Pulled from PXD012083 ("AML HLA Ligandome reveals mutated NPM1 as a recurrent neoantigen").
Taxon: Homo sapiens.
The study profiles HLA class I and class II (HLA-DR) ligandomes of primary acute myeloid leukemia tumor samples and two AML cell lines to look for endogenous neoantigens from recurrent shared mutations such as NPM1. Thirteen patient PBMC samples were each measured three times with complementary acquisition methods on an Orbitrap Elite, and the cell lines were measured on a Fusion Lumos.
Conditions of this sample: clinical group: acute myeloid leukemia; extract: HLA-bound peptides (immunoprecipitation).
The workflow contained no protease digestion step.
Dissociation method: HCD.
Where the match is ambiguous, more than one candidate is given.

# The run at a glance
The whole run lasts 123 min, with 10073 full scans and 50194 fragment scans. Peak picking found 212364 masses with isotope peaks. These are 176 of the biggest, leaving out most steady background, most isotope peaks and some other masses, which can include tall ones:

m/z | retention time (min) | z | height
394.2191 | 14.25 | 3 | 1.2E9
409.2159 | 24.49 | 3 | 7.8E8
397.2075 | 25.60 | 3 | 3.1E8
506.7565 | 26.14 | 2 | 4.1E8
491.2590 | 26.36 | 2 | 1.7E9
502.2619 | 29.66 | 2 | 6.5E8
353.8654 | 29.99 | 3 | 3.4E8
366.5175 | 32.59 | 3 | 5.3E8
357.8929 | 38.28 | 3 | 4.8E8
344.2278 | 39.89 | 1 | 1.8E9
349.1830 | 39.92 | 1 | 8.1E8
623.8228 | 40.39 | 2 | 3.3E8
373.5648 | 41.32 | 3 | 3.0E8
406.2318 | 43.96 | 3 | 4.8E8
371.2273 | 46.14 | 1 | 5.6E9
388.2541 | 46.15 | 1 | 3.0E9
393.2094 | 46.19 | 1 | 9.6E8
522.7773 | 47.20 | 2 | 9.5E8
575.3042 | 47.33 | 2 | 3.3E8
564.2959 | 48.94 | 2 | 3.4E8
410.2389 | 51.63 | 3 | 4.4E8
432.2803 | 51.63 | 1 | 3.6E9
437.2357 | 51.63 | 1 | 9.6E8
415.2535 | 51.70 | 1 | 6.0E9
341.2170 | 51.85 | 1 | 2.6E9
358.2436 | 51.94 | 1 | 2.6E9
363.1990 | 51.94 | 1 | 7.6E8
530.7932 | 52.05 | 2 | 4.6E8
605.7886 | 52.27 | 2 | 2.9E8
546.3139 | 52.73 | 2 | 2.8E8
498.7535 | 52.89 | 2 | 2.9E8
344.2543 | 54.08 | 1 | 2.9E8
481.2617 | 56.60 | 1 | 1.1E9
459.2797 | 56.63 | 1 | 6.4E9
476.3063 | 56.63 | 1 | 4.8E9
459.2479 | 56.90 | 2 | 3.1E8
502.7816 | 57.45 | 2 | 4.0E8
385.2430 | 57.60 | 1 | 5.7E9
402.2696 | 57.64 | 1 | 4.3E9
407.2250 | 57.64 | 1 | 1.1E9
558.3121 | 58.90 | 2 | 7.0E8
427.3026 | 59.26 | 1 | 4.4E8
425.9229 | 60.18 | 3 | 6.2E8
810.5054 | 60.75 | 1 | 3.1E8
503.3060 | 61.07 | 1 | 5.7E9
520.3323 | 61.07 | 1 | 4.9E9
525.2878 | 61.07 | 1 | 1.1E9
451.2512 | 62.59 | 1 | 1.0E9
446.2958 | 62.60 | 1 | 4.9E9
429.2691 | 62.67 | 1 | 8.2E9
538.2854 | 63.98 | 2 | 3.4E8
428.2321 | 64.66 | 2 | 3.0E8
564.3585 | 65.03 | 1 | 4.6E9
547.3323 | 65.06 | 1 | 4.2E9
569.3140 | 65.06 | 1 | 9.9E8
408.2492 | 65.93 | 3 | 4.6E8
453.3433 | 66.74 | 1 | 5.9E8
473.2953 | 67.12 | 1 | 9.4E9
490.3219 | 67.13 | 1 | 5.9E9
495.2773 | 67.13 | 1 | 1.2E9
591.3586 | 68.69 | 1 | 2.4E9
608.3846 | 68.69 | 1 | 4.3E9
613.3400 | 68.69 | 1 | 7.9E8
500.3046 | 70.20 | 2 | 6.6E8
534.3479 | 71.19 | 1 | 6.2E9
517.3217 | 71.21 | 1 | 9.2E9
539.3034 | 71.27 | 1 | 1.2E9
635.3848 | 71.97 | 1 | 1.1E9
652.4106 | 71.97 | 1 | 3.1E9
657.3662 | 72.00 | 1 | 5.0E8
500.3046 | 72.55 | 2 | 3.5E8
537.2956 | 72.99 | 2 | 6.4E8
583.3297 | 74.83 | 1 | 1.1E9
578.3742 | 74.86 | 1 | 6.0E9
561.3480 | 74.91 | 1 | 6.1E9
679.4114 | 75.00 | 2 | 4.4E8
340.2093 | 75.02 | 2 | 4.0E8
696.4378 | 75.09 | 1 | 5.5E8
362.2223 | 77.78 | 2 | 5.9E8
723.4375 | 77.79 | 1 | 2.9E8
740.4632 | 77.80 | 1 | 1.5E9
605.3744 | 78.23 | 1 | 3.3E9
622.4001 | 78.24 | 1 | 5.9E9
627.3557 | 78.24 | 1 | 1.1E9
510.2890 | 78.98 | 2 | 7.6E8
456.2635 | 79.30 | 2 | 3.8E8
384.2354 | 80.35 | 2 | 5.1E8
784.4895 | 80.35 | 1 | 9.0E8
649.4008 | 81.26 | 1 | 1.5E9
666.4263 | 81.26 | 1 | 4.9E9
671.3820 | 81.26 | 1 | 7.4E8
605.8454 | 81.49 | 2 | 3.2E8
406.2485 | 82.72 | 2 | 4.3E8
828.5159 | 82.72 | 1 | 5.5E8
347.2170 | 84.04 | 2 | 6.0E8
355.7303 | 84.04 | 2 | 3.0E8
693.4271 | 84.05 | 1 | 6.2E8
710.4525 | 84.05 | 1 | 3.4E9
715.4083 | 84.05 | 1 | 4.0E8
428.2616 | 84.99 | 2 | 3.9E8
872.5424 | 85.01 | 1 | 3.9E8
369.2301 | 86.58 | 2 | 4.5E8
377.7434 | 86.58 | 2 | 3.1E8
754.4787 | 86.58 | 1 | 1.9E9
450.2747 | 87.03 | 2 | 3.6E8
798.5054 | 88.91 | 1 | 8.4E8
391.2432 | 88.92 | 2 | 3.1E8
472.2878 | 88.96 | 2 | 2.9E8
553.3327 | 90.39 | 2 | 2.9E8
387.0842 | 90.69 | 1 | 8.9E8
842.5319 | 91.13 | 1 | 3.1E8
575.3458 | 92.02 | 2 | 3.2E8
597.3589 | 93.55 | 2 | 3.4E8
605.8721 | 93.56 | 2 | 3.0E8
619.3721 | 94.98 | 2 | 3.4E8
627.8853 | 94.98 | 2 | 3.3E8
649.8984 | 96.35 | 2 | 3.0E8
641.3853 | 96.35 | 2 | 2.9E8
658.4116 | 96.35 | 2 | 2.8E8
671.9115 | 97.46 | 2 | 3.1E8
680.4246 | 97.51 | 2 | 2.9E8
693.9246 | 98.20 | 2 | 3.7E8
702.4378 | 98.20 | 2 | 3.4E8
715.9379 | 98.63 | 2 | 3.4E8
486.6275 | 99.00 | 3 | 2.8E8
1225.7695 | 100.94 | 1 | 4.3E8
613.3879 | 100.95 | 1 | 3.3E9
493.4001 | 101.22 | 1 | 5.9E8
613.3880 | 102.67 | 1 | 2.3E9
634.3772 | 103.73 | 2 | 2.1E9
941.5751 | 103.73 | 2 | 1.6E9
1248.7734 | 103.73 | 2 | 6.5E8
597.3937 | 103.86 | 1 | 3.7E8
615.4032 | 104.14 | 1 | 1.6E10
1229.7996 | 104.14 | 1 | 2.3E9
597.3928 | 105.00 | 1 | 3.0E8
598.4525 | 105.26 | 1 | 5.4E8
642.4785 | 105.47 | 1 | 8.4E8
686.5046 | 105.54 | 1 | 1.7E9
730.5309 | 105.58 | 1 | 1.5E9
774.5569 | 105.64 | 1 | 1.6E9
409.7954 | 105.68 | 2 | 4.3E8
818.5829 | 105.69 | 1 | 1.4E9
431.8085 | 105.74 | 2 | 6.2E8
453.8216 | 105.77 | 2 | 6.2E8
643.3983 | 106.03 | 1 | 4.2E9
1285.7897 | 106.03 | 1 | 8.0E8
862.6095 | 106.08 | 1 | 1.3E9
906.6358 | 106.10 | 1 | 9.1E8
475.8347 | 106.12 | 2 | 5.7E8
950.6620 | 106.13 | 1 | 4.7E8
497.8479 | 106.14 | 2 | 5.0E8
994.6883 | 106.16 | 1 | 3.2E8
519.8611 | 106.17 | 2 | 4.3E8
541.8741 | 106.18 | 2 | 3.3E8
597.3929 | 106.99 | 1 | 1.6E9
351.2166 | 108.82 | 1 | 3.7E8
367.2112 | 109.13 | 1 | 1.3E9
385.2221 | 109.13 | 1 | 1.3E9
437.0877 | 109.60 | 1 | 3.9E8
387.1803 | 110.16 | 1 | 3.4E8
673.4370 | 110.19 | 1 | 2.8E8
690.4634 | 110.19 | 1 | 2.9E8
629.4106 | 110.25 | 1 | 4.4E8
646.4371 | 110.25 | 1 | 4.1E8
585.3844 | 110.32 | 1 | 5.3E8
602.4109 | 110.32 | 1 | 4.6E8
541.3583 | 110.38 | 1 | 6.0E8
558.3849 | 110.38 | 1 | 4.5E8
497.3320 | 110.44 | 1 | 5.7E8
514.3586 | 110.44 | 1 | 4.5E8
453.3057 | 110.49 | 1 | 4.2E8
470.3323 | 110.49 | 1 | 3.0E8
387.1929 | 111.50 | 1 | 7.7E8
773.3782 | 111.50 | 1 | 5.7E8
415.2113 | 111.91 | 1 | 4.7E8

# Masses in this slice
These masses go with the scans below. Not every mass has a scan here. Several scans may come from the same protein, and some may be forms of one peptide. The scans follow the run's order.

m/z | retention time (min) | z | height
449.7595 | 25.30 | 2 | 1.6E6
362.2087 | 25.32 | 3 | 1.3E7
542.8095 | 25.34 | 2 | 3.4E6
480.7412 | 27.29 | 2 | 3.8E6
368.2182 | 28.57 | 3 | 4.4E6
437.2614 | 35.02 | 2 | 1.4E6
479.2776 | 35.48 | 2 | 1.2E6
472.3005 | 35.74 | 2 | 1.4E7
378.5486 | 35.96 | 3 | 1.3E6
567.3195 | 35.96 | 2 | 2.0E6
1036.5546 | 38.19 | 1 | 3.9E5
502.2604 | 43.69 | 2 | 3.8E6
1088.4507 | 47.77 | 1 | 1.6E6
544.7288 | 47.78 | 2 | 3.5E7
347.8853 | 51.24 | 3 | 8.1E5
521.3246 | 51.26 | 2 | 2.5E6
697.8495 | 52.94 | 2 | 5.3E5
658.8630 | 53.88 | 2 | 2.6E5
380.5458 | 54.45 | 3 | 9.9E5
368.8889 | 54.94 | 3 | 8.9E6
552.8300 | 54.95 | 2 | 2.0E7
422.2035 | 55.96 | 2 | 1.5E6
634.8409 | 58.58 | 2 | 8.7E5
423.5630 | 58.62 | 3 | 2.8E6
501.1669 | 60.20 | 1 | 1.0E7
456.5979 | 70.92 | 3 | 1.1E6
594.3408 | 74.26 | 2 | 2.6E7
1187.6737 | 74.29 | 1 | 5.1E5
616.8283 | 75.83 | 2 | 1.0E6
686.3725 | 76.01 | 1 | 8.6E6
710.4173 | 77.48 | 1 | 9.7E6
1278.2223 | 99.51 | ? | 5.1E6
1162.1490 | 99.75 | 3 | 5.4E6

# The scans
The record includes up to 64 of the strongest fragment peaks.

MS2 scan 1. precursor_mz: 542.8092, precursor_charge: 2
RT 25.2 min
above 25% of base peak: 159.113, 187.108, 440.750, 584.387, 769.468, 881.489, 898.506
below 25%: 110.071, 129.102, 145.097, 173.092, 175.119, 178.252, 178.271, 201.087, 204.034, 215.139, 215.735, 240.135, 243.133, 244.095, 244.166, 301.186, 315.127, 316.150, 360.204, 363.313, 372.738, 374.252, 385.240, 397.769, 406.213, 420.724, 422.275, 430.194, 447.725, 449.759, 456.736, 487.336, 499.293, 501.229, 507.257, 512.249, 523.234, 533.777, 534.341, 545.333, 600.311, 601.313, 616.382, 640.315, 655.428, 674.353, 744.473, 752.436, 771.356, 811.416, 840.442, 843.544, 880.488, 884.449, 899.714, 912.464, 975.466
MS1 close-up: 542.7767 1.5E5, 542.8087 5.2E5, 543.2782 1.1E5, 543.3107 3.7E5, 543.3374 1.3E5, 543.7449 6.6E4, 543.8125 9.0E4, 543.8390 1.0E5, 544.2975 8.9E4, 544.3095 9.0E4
Matched peaks: y1+ +R 175.12 | y3+ +AK 374.25 | y4+ +L 487.34 | y5+ +P 584.39 | y6+ +A 655.43 | y7+ +N 769.47 | y7++ 385.24 | y8+ +E 898.51 | y8++ 449.76 | y9++ +V 499.29 | b2+ +SV 187.11 | b3+ +E 316.15 | b4+ +N 430.19 | b5+ +A 501.23 | y7-NH3+ 752.44 | y8-NH3+ 881.49 | y8-H2O++ 440.75 | a2+ 159.11 | internal EN 244.10 | internal ENA 315.13
Putative peptide: SVENAPLAKR
ID confidence: 99%
Other contenders: none found
From: Ribosomal protein S6 kinase alpha-4 (RPS6KA4, O75676)

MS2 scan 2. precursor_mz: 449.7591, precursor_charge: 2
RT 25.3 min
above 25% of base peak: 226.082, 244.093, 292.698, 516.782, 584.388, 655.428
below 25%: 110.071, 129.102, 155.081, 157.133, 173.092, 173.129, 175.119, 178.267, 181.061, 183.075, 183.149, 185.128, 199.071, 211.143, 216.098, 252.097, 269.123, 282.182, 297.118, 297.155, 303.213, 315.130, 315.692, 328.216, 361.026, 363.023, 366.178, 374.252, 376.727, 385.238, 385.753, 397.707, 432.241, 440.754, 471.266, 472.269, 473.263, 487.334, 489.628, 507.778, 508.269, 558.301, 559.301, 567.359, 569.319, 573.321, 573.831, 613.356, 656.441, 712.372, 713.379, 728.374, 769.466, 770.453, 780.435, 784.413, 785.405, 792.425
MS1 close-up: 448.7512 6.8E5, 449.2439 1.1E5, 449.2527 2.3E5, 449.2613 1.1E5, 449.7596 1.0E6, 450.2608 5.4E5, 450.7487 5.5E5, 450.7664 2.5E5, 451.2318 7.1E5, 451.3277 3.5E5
Relative to scan 1, the neutral mass is about 186.10 Da lighter. Recurring here: scan 1's y1+, y3+, y4+, y5+, y6+, y7+ and y7++. Shifted by that mass: scan 1's b4+ to 244.09 (b2+ here), b5+ to 315.13 (b3+ here).
Matched peaks: y1+ +R 175.12 | y2+ +K 303.21 | y3+ +A 374.25 | y4+ +L 487.33 | y5+ +P 584.39 | y5++ 292.70 | y6+ +A 655.43 | y6++ 328.22 | y7+ +N 769.47 | y7++ 385.24 | b2+ +EN 244.09 | b3+ +A 315.13 | y5-NH3+ 567.36 | y7-NH3++ 376.73 | b2-H2O+ 226.08 | b3-H2O+ 297.12 | a2+ 216.10 | prec-H2O++ 440.75 | internal LA-CO 157.13 | internal PL-CO 183.15 | internal LA 185.13 | internal PL 211.14 | internal APL 282.18
Putative peptide: ENAPLAKR
ID confidence: 99%
Other contenders: none found
From: Ribosomal protein S6 kinase alpha-4 (RPS6KA4, O75676)

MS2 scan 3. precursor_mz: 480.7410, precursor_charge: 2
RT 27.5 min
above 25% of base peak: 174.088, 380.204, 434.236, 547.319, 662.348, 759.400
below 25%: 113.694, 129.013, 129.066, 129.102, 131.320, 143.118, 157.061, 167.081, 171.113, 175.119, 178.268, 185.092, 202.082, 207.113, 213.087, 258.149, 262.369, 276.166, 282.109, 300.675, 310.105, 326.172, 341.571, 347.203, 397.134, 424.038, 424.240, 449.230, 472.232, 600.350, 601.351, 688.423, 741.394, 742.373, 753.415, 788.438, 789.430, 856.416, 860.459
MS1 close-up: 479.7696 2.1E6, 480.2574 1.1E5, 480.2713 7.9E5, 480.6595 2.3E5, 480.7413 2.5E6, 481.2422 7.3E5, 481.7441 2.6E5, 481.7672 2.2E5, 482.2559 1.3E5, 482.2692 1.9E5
Matched peaks: y1+ +R 175.12 | y2+ +T 276.17 | y3+ +A 347.20 | y4+ +S 434.24 | y5+ +I 547.32 | y6+ +D 662.35 | y7+ +P 759.40 | y7++ 380.20 | b2+ +NS 202.08 | y7-H2O+ 741.39 | y7-NH3+ 742.37 | b3-NH3+ 282.11 | b4-NH3+ 397.13 | a2+ 174.09 | prec-NH3++ 472.23 | internal SP-H2O 167.08 | internal SP 185.09 | internal PD 213.09 | internal PDI 326.17
Putative peptide: NSPDISATR
ID confidence: 99%
Other contenders: none found
From: Ubiquitin carboxyl-terminal hydrolase 37 (USP37, Q86T82)

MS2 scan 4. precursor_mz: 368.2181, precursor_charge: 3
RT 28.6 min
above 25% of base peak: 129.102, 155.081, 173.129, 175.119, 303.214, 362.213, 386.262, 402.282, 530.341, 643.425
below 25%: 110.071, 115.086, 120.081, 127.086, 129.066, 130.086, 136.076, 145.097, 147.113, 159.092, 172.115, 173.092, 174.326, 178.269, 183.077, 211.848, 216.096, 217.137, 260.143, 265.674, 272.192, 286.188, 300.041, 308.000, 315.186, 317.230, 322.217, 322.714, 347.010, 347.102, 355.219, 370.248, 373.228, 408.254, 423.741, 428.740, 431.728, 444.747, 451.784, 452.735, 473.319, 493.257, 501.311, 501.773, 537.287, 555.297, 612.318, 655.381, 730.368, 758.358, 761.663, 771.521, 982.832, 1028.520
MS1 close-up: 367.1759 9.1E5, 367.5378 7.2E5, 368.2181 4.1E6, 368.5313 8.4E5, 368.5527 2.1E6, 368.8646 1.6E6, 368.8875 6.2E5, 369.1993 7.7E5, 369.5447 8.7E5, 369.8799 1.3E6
Matched peaks: y1+ +R 175.12 | y2+ +K 303.21 | y3+ +V 402.28 | y4+ +A 473.32 | y5+ +G 530.34 | y5++ 265.67 | y6+ +L 643.43 | y6++ 322.22 | y7+ +K 771.52 | y7++ 386.26 | y8++ +M 451.78 | y2-NH3+ 286.19 | b2-H2O+ 183.08 | b5-H2O+ 555.30 | b6-H2O+ 612.32 | a2+ 173.09 | prec-H2O+++ 362.21 | internal GA 129.07 | internal MK 260.14 | internal MKL 373.23
Putative peptide: EAMKLGAVKR
ID confidence: 99%
Other contenders: none found
From: Symplekin (SYMPK, Q92797)

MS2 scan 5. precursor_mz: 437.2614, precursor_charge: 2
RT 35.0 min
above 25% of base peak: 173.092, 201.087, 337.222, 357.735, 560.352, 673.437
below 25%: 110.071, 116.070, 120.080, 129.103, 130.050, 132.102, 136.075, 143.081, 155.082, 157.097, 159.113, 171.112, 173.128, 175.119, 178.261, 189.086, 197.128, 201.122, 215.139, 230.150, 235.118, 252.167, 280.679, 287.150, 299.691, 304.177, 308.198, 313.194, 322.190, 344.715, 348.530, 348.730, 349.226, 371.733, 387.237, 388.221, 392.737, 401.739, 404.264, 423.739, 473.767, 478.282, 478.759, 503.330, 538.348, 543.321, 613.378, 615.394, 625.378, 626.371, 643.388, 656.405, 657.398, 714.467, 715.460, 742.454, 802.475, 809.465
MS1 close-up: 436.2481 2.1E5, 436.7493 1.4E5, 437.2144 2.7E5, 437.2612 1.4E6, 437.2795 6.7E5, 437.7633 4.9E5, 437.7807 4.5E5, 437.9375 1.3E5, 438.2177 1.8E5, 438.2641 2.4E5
Matched peaks: y1+ +R 175.12 | y3+ +TK 404.26 | y4+ +V 503.33 | y4++ 252.17 | y5+ +G 560.35 | y5++ 280.68 | y6+ +L 673.44 | y6++ 337.22 | y7+ +E 802.48 | y7++ 401.74 | b2+ +AE 201.09 | y3-NH3+ 387.24 | y5-NH3+ 543.32 | y6-NH3+ 656.41 | y7-H2O++ 392.74 | a2+ 173.09 | internal GV-CO 129.10 | internal GV 157.10 | internal LG 171.11 | internal VT-CO 173.13 | internal VT 201.12 | internal TK 230.15
Putative peptide: AELGVTKR
ID confidence: 99%
Other contenders: none found
From: Protein FAM32A (FAM32A, Q9Y421)

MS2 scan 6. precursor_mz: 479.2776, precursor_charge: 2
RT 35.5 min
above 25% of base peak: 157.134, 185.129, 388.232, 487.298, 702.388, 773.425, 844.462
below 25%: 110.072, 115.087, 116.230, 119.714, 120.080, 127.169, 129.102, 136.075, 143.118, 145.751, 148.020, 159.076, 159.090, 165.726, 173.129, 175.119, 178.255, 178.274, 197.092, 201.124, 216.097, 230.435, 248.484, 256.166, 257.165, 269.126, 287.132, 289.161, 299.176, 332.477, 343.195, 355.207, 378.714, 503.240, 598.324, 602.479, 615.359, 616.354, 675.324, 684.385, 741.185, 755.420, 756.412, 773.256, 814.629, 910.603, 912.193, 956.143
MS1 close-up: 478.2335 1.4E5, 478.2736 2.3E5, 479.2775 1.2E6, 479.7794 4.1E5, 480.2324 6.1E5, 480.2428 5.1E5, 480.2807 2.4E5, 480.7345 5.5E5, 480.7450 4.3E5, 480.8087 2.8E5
Matched peaks: y1+ +R 175.12 | y2+ +N 289.16 | y3+ +V 388.23 | y4+ +V 487.30 | y5+ +Q 615.36 | y6+ +S 702.39 | y7+ +A 773.43 | y8+ +A 844.46 | b2+ +LA 185.13 | b3+ +A 256.17 | b4+ +S 343.20 | y5-NH3+ 598.32 | y6-H2O+ 684.39 | y7-H2O+ 755.42 | a2+ 157.13 | internal AS 159.08 | internal SQ 216.10 | internal ASQ-H2O 269.13 | internal ASQ 287.13
Putative peptide: LAASQVVNR
ID confidence: 99%
Other contenders: none found
From: Nuclear pore complex protein Nup93 (NUP93, Q8N1F7)

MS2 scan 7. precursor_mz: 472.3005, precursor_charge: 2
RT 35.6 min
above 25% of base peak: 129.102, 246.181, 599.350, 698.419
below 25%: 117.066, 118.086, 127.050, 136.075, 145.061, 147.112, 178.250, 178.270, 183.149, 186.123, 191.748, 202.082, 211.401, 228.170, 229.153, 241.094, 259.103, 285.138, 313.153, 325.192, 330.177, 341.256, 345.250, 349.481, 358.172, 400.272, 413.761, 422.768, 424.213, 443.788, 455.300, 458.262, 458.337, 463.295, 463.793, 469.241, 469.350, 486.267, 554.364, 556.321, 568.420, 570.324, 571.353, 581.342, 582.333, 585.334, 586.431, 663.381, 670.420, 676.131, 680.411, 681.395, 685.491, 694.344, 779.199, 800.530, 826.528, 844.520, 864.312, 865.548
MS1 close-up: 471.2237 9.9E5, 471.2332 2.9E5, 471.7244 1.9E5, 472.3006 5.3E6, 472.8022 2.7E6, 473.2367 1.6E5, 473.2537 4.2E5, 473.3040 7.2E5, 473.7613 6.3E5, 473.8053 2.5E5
Matched peaks: y1+ +V 118.09 | y2+ +K 246.18 | y3+ +V 345.25 | y4+ +I 458.34 | y5+ +K 586.43 | y6+ +V 685.49 | y7++ +N 400.27 | y8++ +S 443.79 | b2+ +GS 145.06 | b3+ +N 259.10 | b4+ +V 358.17 | b5+ +K 486.27 | b6+ +I 599.35 | b7+ +V 698.42 | b8++ +K 413.76 | y2-H2O+ 228.17 | y2-NH3+ 229.15 | b2-H2O+ 127.05 | b3-H2O+ 241.09 | b5-NH3+ 469.24 | b6-H2O+ 581.34 | b7-H2O+ 680.41 | b7-NH3+ 681.40 | a2+ 117.07 | a4+ 330.18 | a6+ 571.35 | a7+ 670.42 | prec-H2O++ 463.30 | internal SN 202.08 | internal VKI 341.26 | internal NVKI 455.30 | internal KIVK 469.35
Putative peptide: GSNVKIVKV
ID confidence: 99%
Other contenders: none found
From: ATP synthase F(1) complex subunit epsilon, mitochondrial (ATP5F1E, P56381)

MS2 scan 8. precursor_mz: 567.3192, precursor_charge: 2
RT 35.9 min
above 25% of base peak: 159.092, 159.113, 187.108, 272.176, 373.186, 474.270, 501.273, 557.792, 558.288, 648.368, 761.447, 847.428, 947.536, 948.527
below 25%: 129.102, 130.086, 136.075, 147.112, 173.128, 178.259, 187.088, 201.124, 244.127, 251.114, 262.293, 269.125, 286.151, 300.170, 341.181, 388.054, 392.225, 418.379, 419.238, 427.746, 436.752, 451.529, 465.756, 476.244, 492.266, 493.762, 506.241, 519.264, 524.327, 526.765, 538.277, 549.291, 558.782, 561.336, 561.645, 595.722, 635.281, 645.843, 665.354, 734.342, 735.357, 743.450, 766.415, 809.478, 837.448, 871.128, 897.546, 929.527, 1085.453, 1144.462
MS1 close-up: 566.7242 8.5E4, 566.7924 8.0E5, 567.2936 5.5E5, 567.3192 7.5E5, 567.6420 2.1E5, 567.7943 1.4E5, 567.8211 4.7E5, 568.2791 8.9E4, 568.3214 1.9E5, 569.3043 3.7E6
Matched peaks: y1+ +K 147.11 | y5+ 561.34 | y6+ +S 648.37 | y7+ +I 761.45 | y8+ +W 947.54 | y8++ 474.27 | b2+ +SV 187.11 | b3+ +W 373.19 | y1-H2O+ 129.10 | y1-NH3+ 130.09 | y2-NH3+ 201.12 | y7-H2O+ 743.45 | y8-H2O+ 929.53 | y8-NH3++ 465.76 | a2+ 159.11 | internal WI-CO 272.18 | internal WI 300.17 | imm W 159.09
Putative peptide: SVWISNKTAK
ID confidence: 99%
Other contenders: none found
From: Gamma-tubulin complex component 2 (TUBGCP2, Q9BSJ2)

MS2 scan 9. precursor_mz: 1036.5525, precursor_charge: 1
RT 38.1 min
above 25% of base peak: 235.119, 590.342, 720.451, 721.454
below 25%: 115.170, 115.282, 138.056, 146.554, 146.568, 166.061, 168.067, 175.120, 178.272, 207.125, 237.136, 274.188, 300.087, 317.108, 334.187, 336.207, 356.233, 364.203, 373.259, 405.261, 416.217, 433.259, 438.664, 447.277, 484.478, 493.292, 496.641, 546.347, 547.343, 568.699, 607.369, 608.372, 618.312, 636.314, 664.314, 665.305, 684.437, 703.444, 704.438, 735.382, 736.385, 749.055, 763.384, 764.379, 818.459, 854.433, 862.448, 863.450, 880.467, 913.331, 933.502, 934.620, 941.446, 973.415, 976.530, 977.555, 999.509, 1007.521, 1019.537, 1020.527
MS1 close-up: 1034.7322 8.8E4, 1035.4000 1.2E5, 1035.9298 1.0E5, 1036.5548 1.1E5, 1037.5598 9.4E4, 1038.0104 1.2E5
Matched peaks: y1+ +R 175.12 | y2+ +V 274.19 | y3+ +V 373.26 | y5+ +PH 607.37 | y6+ +I 720.45 | b3+ +SND 317.11 | b6+ +IPH 664.31 | b7+ +V 763.38 | b8+ +V 862.45 | y4-NH3+ 493.29 | y5-NH3+ 590.34 | y7-NH3+ 818.46 | a6+ 636.31 | a7+ 735.38 | prec-NH3+ 1019.54 | internal PHV 334.19 | internal HVV 336.21 | internal PHVV 433.26
Putative peptide: SNDIPHVVR
ID confidence: 99%
Other contenders: none found
From: WD repeat-containing protein 36 (WDR36, Q8NI36)

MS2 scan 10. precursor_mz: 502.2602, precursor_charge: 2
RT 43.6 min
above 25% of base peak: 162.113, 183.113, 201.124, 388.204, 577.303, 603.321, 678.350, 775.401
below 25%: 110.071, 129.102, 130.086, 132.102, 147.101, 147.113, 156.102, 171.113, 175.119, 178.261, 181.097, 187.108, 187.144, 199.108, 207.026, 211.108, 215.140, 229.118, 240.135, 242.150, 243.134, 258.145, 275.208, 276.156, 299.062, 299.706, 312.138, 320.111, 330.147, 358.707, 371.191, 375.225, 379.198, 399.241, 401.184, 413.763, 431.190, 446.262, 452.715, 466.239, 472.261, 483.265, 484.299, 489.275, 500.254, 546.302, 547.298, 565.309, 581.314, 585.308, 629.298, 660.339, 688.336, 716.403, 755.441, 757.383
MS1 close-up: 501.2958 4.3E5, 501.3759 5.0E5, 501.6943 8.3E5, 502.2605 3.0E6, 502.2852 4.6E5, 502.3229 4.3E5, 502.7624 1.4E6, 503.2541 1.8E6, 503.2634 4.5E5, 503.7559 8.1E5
Matched peaks: y1+ +K 147.11 | y2+ +E 276.16 | y3+ +V 375.23 | y4+ +A 446.26 | y5+ +M 577.30 | y6+ +T 678.35 | y7+ +P 775.40 | y7++ 388.20 | b2+ +EV 229.12 | b6+ 629.30 | y1-H2O+ 129.10 | y1-NH3+ 130.09 | y2-H2O+ 258.15 | y6-H2O+ 660.34 | y7-H2O++ 379.20 | b2-H2O+ 211.11 | a2+ 201.12 | internal AV 171.11 | internal PT-H2O 181.10 | internal PT 199.11 | internal PTM-H2O 312.14 | internal PTM 330.15 | internal PTMA 401.18 | internal PTMAV 500.25
Putative peptide: EVPTMAVEK
ID confidence: 99%
Other contenders: none found
From: DNA-directed RNA polymerases I and III subunit RPAC1 (POLR1C, O15160)

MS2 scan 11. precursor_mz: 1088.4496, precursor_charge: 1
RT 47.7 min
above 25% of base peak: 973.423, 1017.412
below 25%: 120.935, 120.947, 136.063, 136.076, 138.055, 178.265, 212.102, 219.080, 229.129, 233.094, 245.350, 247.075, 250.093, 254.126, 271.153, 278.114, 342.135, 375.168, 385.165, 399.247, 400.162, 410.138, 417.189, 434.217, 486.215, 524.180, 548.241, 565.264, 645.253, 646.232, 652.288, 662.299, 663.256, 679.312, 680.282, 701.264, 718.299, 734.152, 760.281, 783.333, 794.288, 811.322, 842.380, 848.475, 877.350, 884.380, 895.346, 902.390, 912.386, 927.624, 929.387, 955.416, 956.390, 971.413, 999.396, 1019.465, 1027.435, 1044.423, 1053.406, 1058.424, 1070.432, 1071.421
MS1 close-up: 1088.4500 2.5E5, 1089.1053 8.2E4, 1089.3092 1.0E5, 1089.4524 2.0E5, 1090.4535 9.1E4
Matched peaks: y6+ 679.31 | y7+ +Y 842.38 | y8+ +M 973.42 | b2+ +DM 247.08 | b3+ +Y 410.14 | b4+ +N 524.18 | b5+ +R 680.28 | b6+ +M 811.32 | b8+ +TS 999.40 | y6-NH3+ 662.30 | y8-H2O+ 955.42 | y8-NH3+ 956.39 | b5-NH3+ 663.26 | b6-NH3+ 794.29 | b7-NH3+ 895.35 | a2+ 219.08 | a5+ 652.29 | a8+ 971.41 | prec-H2O+ 1070.43 | prec-NH3+ 1071.42 | internal MT 233.09 | internal NR 271.15 | internal YN 278.11 | internal YNR 434.22 | imm Y 136.08
Putative peptide: DMYNRMTSA
ID confidence: 99%
Other contenders: none found
From: Mitochondrial import inner membrane translocase subunit Tim10 (TIMM10, P62072)

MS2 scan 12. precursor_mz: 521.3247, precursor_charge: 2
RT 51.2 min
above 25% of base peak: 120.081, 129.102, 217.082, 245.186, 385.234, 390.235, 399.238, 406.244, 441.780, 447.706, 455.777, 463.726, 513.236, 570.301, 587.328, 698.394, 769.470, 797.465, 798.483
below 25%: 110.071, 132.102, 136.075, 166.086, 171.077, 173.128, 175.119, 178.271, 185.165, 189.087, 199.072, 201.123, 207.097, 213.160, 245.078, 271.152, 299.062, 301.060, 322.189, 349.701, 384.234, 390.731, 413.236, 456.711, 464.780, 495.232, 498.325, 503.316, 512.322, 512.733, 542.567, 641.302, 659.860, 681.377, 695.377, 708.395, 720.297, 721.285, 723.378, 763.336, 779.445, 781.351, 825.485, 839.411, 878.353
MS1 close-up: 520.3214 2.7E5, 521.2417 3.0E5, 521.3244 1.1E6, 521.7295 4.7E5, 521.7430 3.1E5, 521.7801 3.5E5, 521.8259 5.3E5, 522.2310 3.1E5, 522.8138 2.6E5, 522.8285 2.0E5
Matched peaks: y1+ +L 132.10 | y2+ +I 245.19 | b2+ +NR 271.15 | b3+ +L 384.23 | b5+ +GE 570.30 | b6+ +K 698.39 | b6++ 349.70 | b7+ +V 797.47 | b7++ 399.24 | b8++ +I 455.78 | b7-H2O+ 779.45 | b7-H2O++ 390.24 | a7+ 769.47 | prec-H2O++ 512.32
Putative peptide: NRLGEKVIL
ID confidence: 99%
Other contenders: none found
From: General transcription factor II-I repeat domain-containing protein 1 (GTF2IRD1, Q9UHL9)

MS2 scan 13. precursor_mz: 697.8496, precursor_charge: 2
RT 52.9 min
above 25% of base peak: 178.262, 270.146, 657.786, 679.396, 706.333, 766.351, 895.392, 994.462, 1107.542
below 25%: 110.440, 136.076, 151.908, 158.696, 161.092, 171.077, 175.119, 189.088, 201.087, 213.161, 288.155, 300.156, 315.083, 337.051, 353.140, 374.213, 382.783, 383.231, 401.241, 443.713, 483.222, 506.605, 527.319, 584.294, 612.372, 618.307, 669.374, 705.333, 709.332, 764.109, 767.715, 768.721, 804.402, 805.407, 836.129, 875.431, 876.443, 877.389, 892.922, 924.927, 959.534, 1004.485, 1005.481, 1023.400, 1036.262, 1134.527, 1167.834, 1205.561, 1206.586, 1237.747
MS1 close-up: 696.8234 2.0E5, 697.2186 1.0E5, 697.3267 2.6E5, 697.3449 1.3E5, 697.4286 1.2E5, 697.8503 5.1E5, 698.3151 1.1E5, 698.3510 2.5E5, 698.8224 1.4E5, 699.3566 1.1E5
Matched peaks: y1+ +R 175.12 | y4+ +AGA 374.21 | y7+ +GYD 709.33 | y8+ +G 766.35 | y9+ +E 895.39 | y10+ +V 994.46 | y11+ +L 1107.54 | b2+ +ST 189.09 | b3+ +V 288.16 | b4+ +L 401.24 | y9-H2O+ 877.39 | b2-H2O+ 171.08 | b3-H2O+ 270.15 | b4-H2O+ 383.23 | a2+ 161.09 | internal VL 213.16 | imm Y 136.08
Putative peptide: STVLVEGGYDAGAR
ID confidence: 99%
Other contenders: none found
From: DAZ-associated protein 2 (DAZAP2, Q15038)

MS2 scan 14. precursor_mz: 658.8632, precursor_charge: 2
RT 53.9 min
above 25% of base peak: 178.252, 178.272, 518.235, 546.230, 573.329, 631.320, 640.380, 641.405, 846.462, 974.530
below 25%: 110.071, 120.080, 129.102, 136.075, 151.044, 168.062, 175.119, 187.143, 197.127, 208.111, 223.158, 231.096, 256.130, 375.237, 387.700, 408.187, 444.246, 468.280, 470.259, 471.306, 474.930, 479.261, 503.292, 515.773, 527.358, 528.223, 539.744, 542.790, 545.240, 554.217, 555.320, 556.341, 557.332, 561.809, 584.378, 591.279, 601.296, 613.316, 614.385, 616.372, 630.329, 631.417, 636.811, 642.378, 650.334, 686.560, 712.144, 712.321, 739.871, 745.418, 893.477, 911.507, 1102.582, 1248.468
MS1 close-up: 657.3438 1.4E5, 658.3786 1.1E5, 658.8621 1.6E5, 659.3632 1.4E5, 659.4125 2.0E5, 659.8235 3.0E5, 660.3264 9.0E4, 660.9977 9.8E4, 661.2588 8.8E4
Matched peaks: y1+ +R 175.12 | y3+ +SL 375.24 | y4+ +Q 503.29 | y5+ +L 616.37 | y6+ +E 745.42 | y7+ +T 846.46 | y8+ +Q 974.53 | y9+ +Q 1102.58 | y8-NH3++ 479.26 | y9-H2O++ 542.79 | b2-H2O+ 197.13 | a2+ 187.14
Putative peptide: LTQQTELQSLR
ID confidence: 99%
Other contenders: none found
From: Tumor necrosis factor ligand superfamily member 13 (TNFSF13, O75888)

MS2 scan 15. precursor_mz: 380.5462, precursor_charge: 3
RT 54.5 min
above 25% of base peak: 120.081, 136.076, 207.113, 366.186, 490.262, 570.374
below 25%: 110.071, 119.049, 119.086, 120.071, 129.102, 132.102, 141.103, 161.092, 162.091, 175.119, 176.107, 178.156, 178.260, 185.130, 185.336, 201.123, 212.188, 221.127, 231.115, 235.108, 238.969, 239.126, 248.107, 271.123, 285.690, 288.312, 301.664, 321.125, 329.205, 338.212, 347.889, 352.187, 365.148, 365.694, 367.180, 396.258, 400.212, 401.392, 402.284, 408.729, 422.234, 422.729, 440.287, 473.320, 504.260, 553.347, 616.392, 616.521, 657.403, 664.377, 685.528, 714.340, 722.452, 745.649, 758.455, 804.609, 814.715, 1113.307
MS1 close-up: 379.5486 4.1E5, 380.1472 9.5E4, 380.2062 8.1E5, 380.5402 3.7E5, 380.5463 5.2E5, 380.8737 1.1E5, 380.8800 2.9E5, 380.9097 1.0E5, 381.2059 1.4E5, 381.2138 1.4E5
Matched peaks: y1+ +R 175.12 | y3+ +VK 402.28 | y4+ +A 473.32 | y5+ +P 570.37 | y5++ 285.69 | y6+ +S 657.40 | y6++ 329.21 | y7+ +T 758.46 | b2+ +FS 235.11 | y5-NH3+ 553.35 | a2+ 207.11 | internal PAVK 396.26 | imm F 120.08
Putative peptide: FSFTSPAVKR
ID confidence: 99%
Other contenders: none found
From: Mothers against decapentaplegic homolog 5 (SMAD5, Q99717) (or a close relative)

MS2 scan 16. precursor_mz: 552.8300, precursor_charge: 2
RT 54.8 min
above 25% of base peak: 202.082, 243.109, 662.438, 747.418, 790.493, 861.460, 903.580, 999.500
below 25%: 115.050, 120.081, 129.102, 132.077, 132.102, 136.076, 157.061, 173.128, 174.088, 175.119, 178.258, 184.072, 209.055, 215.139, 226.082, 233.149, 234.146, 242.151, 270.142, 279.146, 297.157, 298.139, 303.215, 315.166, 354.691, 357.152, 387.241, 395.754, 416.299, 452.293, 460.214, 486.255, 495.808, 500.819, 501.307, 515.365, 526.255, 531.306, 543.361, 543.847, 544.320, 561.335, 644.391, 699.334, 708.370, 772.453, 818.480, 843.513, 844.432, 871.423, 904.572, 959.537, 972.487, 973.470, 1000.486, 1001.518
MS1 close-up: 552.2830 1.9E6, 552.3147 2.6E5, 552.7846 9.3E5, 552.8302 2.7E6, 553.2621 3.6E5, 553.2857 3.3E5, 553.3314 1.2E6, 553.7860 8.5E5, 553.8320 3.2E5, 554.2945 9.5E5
Matched peaks: y1+ +R 175.12 | y2+ +K 303.22 | y3+ +I 416.30 | y4+ +V 515.37 | y5+ +F 662.44 | y6+ +Q 790.49 | y6++ 395.75 | y7+ +I 903.58 | y7++ 452.29 | y8++ +S 495.81 | b2+ +NS 202.08 | b3+ +I 315.17 | y6-NH3++ 387.24 | b2-H2O+ 184.07 | b3-H2O+ 297.16 | b3-NH3+ 298.14 | a2+ 174.09 | prec-NH3++ 544.32 | internal IQ 242.15 | imm F 120.08
Putative peptide: NSIQFVIKR
ID confidence: 99%
Other contenders: none found
From: General transcription factor II-I repeat domain-containing protein 1 (GTF2IRD1, Q9UHL9)
Apparently also in the isolation window: NQNWRATTL (2+), giving y1+ 132.10 | y2+ 233.15 | b2+ 243.11 | b3+ 357.15 | y5+ 561.34 | b5+ 699.33 | y6+ 747.42 | y7+ 861.46 | b7+ 871.42

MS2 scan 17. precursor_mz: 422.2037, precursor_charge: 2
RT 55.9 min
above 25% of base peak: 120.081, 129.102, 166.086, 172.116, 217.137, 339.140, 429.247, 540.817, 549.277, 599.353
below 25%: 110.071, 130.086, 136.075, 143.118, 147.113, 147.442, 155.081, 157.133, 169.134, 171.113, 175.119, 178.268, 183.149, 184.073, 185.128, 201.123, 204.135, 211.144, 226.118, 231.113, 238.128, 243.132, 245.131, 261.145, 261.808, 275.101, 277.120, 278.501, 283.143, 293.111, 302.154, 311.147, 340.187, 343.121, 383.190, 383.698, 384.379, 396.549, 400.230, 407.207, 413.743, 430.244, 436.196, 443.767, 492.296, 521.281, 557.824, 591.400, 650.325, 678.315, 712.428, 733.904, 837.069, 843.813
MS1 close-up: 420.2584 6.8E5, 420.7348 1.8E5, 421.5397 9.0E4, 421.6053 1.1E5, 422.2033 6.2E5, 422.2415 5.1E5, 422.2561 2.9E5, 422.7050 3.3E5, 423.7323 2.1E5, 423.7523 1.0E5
Matched peaks: y1+ +F 166.09 | b4+ 339.14 | b5+ +P 436.20 | b6+ +L 549.28 | b7+ +E 678.32 | y2-H2O+ 277.12 | b3-H2O+ 184.07 | a4+ 311.15 | a6+ 521.28 | a7+ 650.33 | internal PLE 340.19 | imm H 110.07 | imm F 120.08
Putative peptide: SGGHPLEF
ID confidence: 95%
Other contenders: none found
From: UV excision repair protein RAD23 homolog B (RAD23B, P54727)

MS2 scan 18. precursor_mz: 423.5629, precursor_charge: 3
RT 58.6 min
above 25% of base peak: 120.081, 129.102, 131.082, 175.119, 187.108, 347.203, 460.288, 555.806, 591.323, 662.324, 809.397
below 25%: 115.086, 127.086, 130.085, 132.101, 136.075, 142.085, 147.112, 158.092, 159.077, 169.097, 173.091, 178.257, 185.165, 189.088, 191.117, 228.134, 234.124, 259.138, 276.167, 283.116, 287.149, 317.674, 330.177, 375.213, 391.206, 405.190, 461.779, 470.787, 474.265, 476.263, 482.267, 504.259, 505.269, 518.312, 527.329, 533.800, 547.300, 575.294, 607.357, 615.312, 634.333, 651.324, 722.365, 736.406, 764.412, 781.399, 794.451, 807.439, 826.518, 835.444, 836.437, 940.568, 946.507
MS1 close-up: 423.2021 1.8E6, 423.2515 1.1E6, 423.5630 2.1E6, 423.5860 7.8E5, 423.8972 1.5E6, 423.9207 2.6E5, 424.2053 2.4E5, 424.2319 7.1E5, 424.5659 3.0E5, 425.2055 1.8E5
Matched peaks: y1+ +R 175.12 | y2+ +T 276.17 | y3+ +A 347.20 | y4+ +I 460.29 | y5+ +F 607.36 | y6+ +E 736.41 | y7+ +A 807.44 | y8++ +R 482.27 | y9++ +F 555.81 | y10++ +A 591.32 | b2+ +SA 159.08 | b6+ 662.32 | b7+ +F 809.40 | y1-NH3+ 158.09 | y2-NH3+ 259.14 | y3-NH3+ 330.18 | y8-NH3+ 946.51 | y9-NH3++ 547.30 | a2+ 131.08 | a6+ 634.33 | a7+ 781.40 | internal AT 173.09 | internal AFR 375.21 | internal FRAE 504.26 | imm F 120.08
Putative peptide: SAFRAEFIATR
ID confidence: 99%
Other contenders: none found
From: VPS35 endosomal protein-sorting factor-like (VPS35L, Q7Z3J2)

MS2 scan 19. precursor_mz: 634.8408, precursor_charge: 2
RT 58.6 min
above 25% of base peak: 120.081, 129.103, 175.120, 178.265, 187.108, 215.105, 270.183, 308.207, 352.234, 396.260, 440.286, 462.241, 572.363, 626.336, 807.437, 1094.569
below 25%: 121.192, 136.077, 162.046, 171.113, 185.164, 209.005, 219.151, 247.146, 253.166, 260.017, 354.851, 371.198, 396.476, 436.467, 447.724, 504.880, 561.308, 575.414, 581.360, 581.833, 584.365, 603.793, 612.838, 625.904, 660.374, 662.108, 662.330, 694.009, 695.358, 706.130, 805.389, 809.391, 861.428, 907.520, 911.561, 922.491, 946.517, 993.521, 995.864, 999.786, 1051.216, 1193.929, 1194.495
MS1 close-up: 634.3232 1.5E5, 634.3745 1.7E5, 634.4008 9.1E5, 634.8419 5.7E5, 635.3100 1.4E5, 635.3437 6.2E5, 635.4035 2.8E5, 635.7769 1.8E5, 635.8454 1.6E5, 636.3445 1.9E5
The same neutral mass as scan 18, in a different charge state and at about the same time. Recurring here: scan 18's b6+, b7+, y1+ and y7+.
Matched peaks: y1+ +R 175.12 | y7+ 807.44 | b4+ 462.24 | b6+ +AE 662.33 | b7+ +F 809.39 | b8+ +I 922.49 | b9+ +A 993.52 | b10+ +T 1094.57 | y8-NH3+ 946.52 | prec-NH3++ 626.34 | imm F 120.08
Putative peptide: SAFRAEFIATR
ID confidence: 99%
Other contenders: none found
From: VPS35 endosomal protein-sorting factor-like (VPS35L, Q7Z3J2)

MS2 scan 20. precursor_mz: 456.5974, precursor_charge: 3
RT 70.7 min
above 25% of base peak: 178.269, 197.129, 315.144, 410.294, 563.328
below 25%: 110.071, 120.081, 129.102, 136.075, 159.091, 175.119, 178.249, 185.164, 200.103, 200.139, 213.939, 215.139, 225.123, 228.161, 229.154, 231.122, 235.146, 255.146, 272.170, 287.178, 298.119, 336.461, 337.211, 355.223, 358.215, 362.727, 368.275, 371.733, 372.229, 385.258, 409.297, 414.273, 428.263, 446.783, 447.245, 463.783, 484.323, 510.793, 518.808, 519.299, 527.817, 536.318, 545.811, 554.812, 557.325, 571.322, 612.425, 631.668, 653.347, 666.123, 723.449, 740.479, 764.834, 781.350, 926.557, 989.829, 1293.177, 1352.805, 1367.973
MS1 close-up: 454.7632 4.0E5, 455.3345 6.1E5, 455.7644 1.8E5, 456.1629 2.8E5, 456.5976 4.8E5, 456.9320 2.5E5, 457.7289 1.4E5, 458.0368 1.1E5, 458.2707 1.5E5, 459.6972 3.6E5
Matched peaks: y1+ +R 175.12 | y2+ +P 272.17 | y3+ +L 385.26 | y4+ +V 484.32 | y5+ +K 612.43 | y6+ +Q 740.48 | y7+ +W 926.56 | y7++ 463.78 | y8++ +Q 527.82 | y9++ +A 563.33 | y2-NH3+ 255.15 | y6-NH3+ 723.45 | y8-NH3++ 519.30 | y9-NH3++ 554.81 | b2-H2O+ 225.12 | a2+ 215.14 | imm W 159.09
Putative peptide: ELAQWQKVLPR
ID confidence: 99%
Other contenders: none found
From: Cytochrome c oxidase assembly factor 3 homolog, mitochondrial (COA3, Q9Y2R0)

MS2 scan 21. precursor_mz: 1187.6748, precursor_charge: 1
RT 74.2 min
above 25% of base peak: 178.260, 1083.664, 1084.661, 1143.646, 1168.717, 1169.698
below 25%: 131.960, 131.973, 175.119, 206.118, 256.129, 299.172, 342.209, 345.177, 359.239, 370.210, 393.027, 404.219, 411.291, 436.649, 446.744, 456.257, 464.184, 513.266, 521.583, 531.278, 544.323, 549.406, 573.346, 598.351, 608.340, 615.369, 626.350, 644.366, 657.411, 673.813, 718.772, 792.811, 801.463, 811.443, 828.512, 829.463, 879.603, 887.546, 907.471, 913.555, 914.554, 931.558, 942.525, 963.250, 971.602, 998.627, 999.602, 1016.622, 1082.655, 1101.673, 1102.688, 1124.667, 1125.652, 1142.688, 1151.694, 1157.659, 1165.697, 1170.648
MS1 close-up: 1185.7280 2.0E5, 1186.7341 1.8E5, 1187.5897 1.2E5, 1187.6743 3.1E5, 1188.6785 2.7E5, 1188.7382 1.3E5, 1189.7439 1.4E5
Matched peaks: y1+ +R 175.12 | y3+ +IA 359.24 | y5+ +AN 544.32 | y6+ +L 657.41 | y8+ +GS 801.46 | y9+ +L 914.55 | b6+ 531.28 | b7+ +L 644.37 | b10+ +ANI 942.53 | b6-H2O+ 513.27 | b7-H2O+ 626.35 | b9-H2O+ 811.44 | prec-NH3+ 1170.65
Putative peptide: TTALGSLANIAR
ID confidence: 90%
Other contenders: none found
From: Symplekin (SYMPK, Q92797)

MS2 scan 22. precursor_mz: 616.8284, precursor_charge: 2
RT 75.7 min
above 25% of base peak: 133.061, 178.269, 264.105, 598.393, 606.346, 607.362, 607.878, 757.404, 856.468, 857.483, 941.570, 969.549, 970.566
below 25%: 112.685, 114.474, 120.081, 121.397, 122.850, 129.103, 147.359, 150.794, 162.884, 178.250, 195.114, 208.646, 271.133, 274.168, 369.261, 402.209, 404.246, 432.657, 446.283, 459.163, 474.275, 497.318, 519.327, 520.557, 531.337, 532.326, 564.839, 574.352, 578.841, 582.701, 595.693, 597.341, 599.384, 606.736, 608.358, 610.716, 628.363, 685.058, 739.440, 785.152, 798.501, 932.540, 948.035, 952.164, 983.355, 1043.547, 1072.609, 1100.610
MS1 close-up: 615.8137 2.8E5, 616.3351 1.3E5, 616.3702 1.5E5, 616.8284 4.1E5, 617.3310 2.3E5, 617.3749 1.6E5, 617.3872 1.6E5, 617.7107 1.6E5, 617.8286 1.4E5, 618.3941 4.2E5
Matched peaks: y1+ +N 133.06 | y2+ +M 264.11 | b3+ +RLV 369.26 | b4+ +Q 497.32 | b5+ +M 628.36 | b6+ +E 757.40 | b7+ +V 856.47 | b8+ +L 969.55 | b9+ +M 1100.61 | a9+ 1072.61
Putative peptide: RLVQMEVLMN
ID confidence: 99%
Other contenders: none found
From: Nuclear pore complex protein Nup93 (NUP93, Q8N1F7)

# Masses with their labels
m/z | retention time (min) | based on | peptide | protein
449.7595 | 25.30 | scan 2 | ENAPLAKR | RPS6KA4
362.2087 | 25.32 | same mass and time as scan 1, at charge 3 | SVENAPLAKR | RPS6KA4
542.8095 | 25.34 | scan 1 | SVENAPLAKR | RPS6KA4
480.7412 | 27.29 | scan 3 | NSPDISATR | USP37
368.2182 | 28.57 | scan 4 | EAMKLGAVKR | SYMPK
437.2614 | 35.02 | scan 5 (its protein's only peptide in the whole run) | AELGVTKR | FAM32A (rests on one peptide)
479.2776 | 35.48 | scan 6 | LAASQVVNR | NUP93
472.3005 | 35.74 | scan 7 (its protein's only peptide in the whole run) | GSNVKIVKV | ATP5F1E (rests on one peptide)
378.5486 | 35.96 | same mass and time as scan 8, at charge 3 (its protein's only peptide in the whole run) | SVWISNKTAK | TUBGCP2 (rests on one peptide)
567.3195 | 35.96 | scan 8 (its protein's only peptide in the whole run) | SVWISNKTAK | TUBGCP2 (rests on one peptide)
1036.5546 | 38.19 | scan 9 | SNDIPHVVR | WDR36
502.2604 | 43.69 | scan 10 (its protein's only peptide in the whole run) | EVPTMAVEK | POLR1C (rests on one peptide)
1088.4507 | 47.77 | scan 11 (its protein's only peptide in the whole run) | DMYNRMTSA | TIMM10 (rests on one peptide)
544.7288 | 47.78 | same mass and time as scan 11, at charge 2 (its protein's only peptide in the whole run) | DMYNRMTSA | TIMM10 (rests on one peptide)
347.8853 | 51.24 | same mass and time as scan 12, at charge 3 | NRLGEKVIL | GTF2IRD1
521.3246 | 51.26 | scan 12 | NRLGEKVIL | GTF2IRD1
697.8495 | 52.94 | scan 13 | STVLVEGGYDAGAR | DAZAP2
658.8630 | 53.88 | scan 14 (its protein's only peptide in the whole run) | LTQQTELQSLR | TNFSF13 (rests on one peptide)
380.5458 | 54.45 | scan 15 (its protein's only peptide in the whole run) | FSFTSPAVKR | SMAD5 (or a close relative) (rests on one peptide)
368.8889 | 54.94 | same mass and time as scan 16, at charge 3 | NSIQFVIKR | GTF2IRD1
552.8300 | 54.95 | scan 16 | NSIQFVIKR | GTF2IRD1
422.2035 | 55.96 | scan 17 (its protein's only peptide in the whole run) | SGGHPLEF | RAD23B (rests on one peptide)
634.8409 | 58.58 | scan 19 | SAFRAEFIATR | VPS35L
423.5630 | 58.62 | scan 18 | SAFRAEFIATR | VPS35L
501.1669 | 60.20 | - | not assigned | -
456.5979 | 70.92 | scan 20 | ELAQWQKVLPR | COA3
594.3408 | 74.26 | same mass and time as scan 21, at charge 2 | TTALGSLANIAR | SYMPK
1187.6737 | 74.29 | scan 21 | TTALGSLANIAR | SYMPK
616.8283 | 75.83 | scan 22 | RLVQMEVLMN | NUP93
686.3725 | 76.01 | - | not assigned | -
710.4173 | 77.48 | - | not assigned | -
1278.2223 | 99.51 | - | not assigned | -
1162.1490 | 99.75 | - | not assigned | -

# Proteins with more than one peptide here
- Scans 1 and 2: 2 peptides of Ribosomal protein S6 kinase alpha-4 (RPS6KA4, O75676). These scans cover residues 721-730 of its 772 residues.
- Scans 4 and 21: 2 peptides of Symplekin (SYMPK, Q92797). These scans cover residues 254-265 and 559-568 of its 1274 residues.
- Scans 6 and 22: 2 peptides of Nuclear pore complex protein Nup93 (NUP93, Q8N1F7). These scans cover residues 332-340 and 810-819 of its 819 residues.
- Scans 12 and 16: 2 peptides of General transcription factor II-I repeat domain-containing protein 1 (GTF2IRD1, Q9UHL9). These scans cover residues 631-639 and 794-802 of its 959 residues.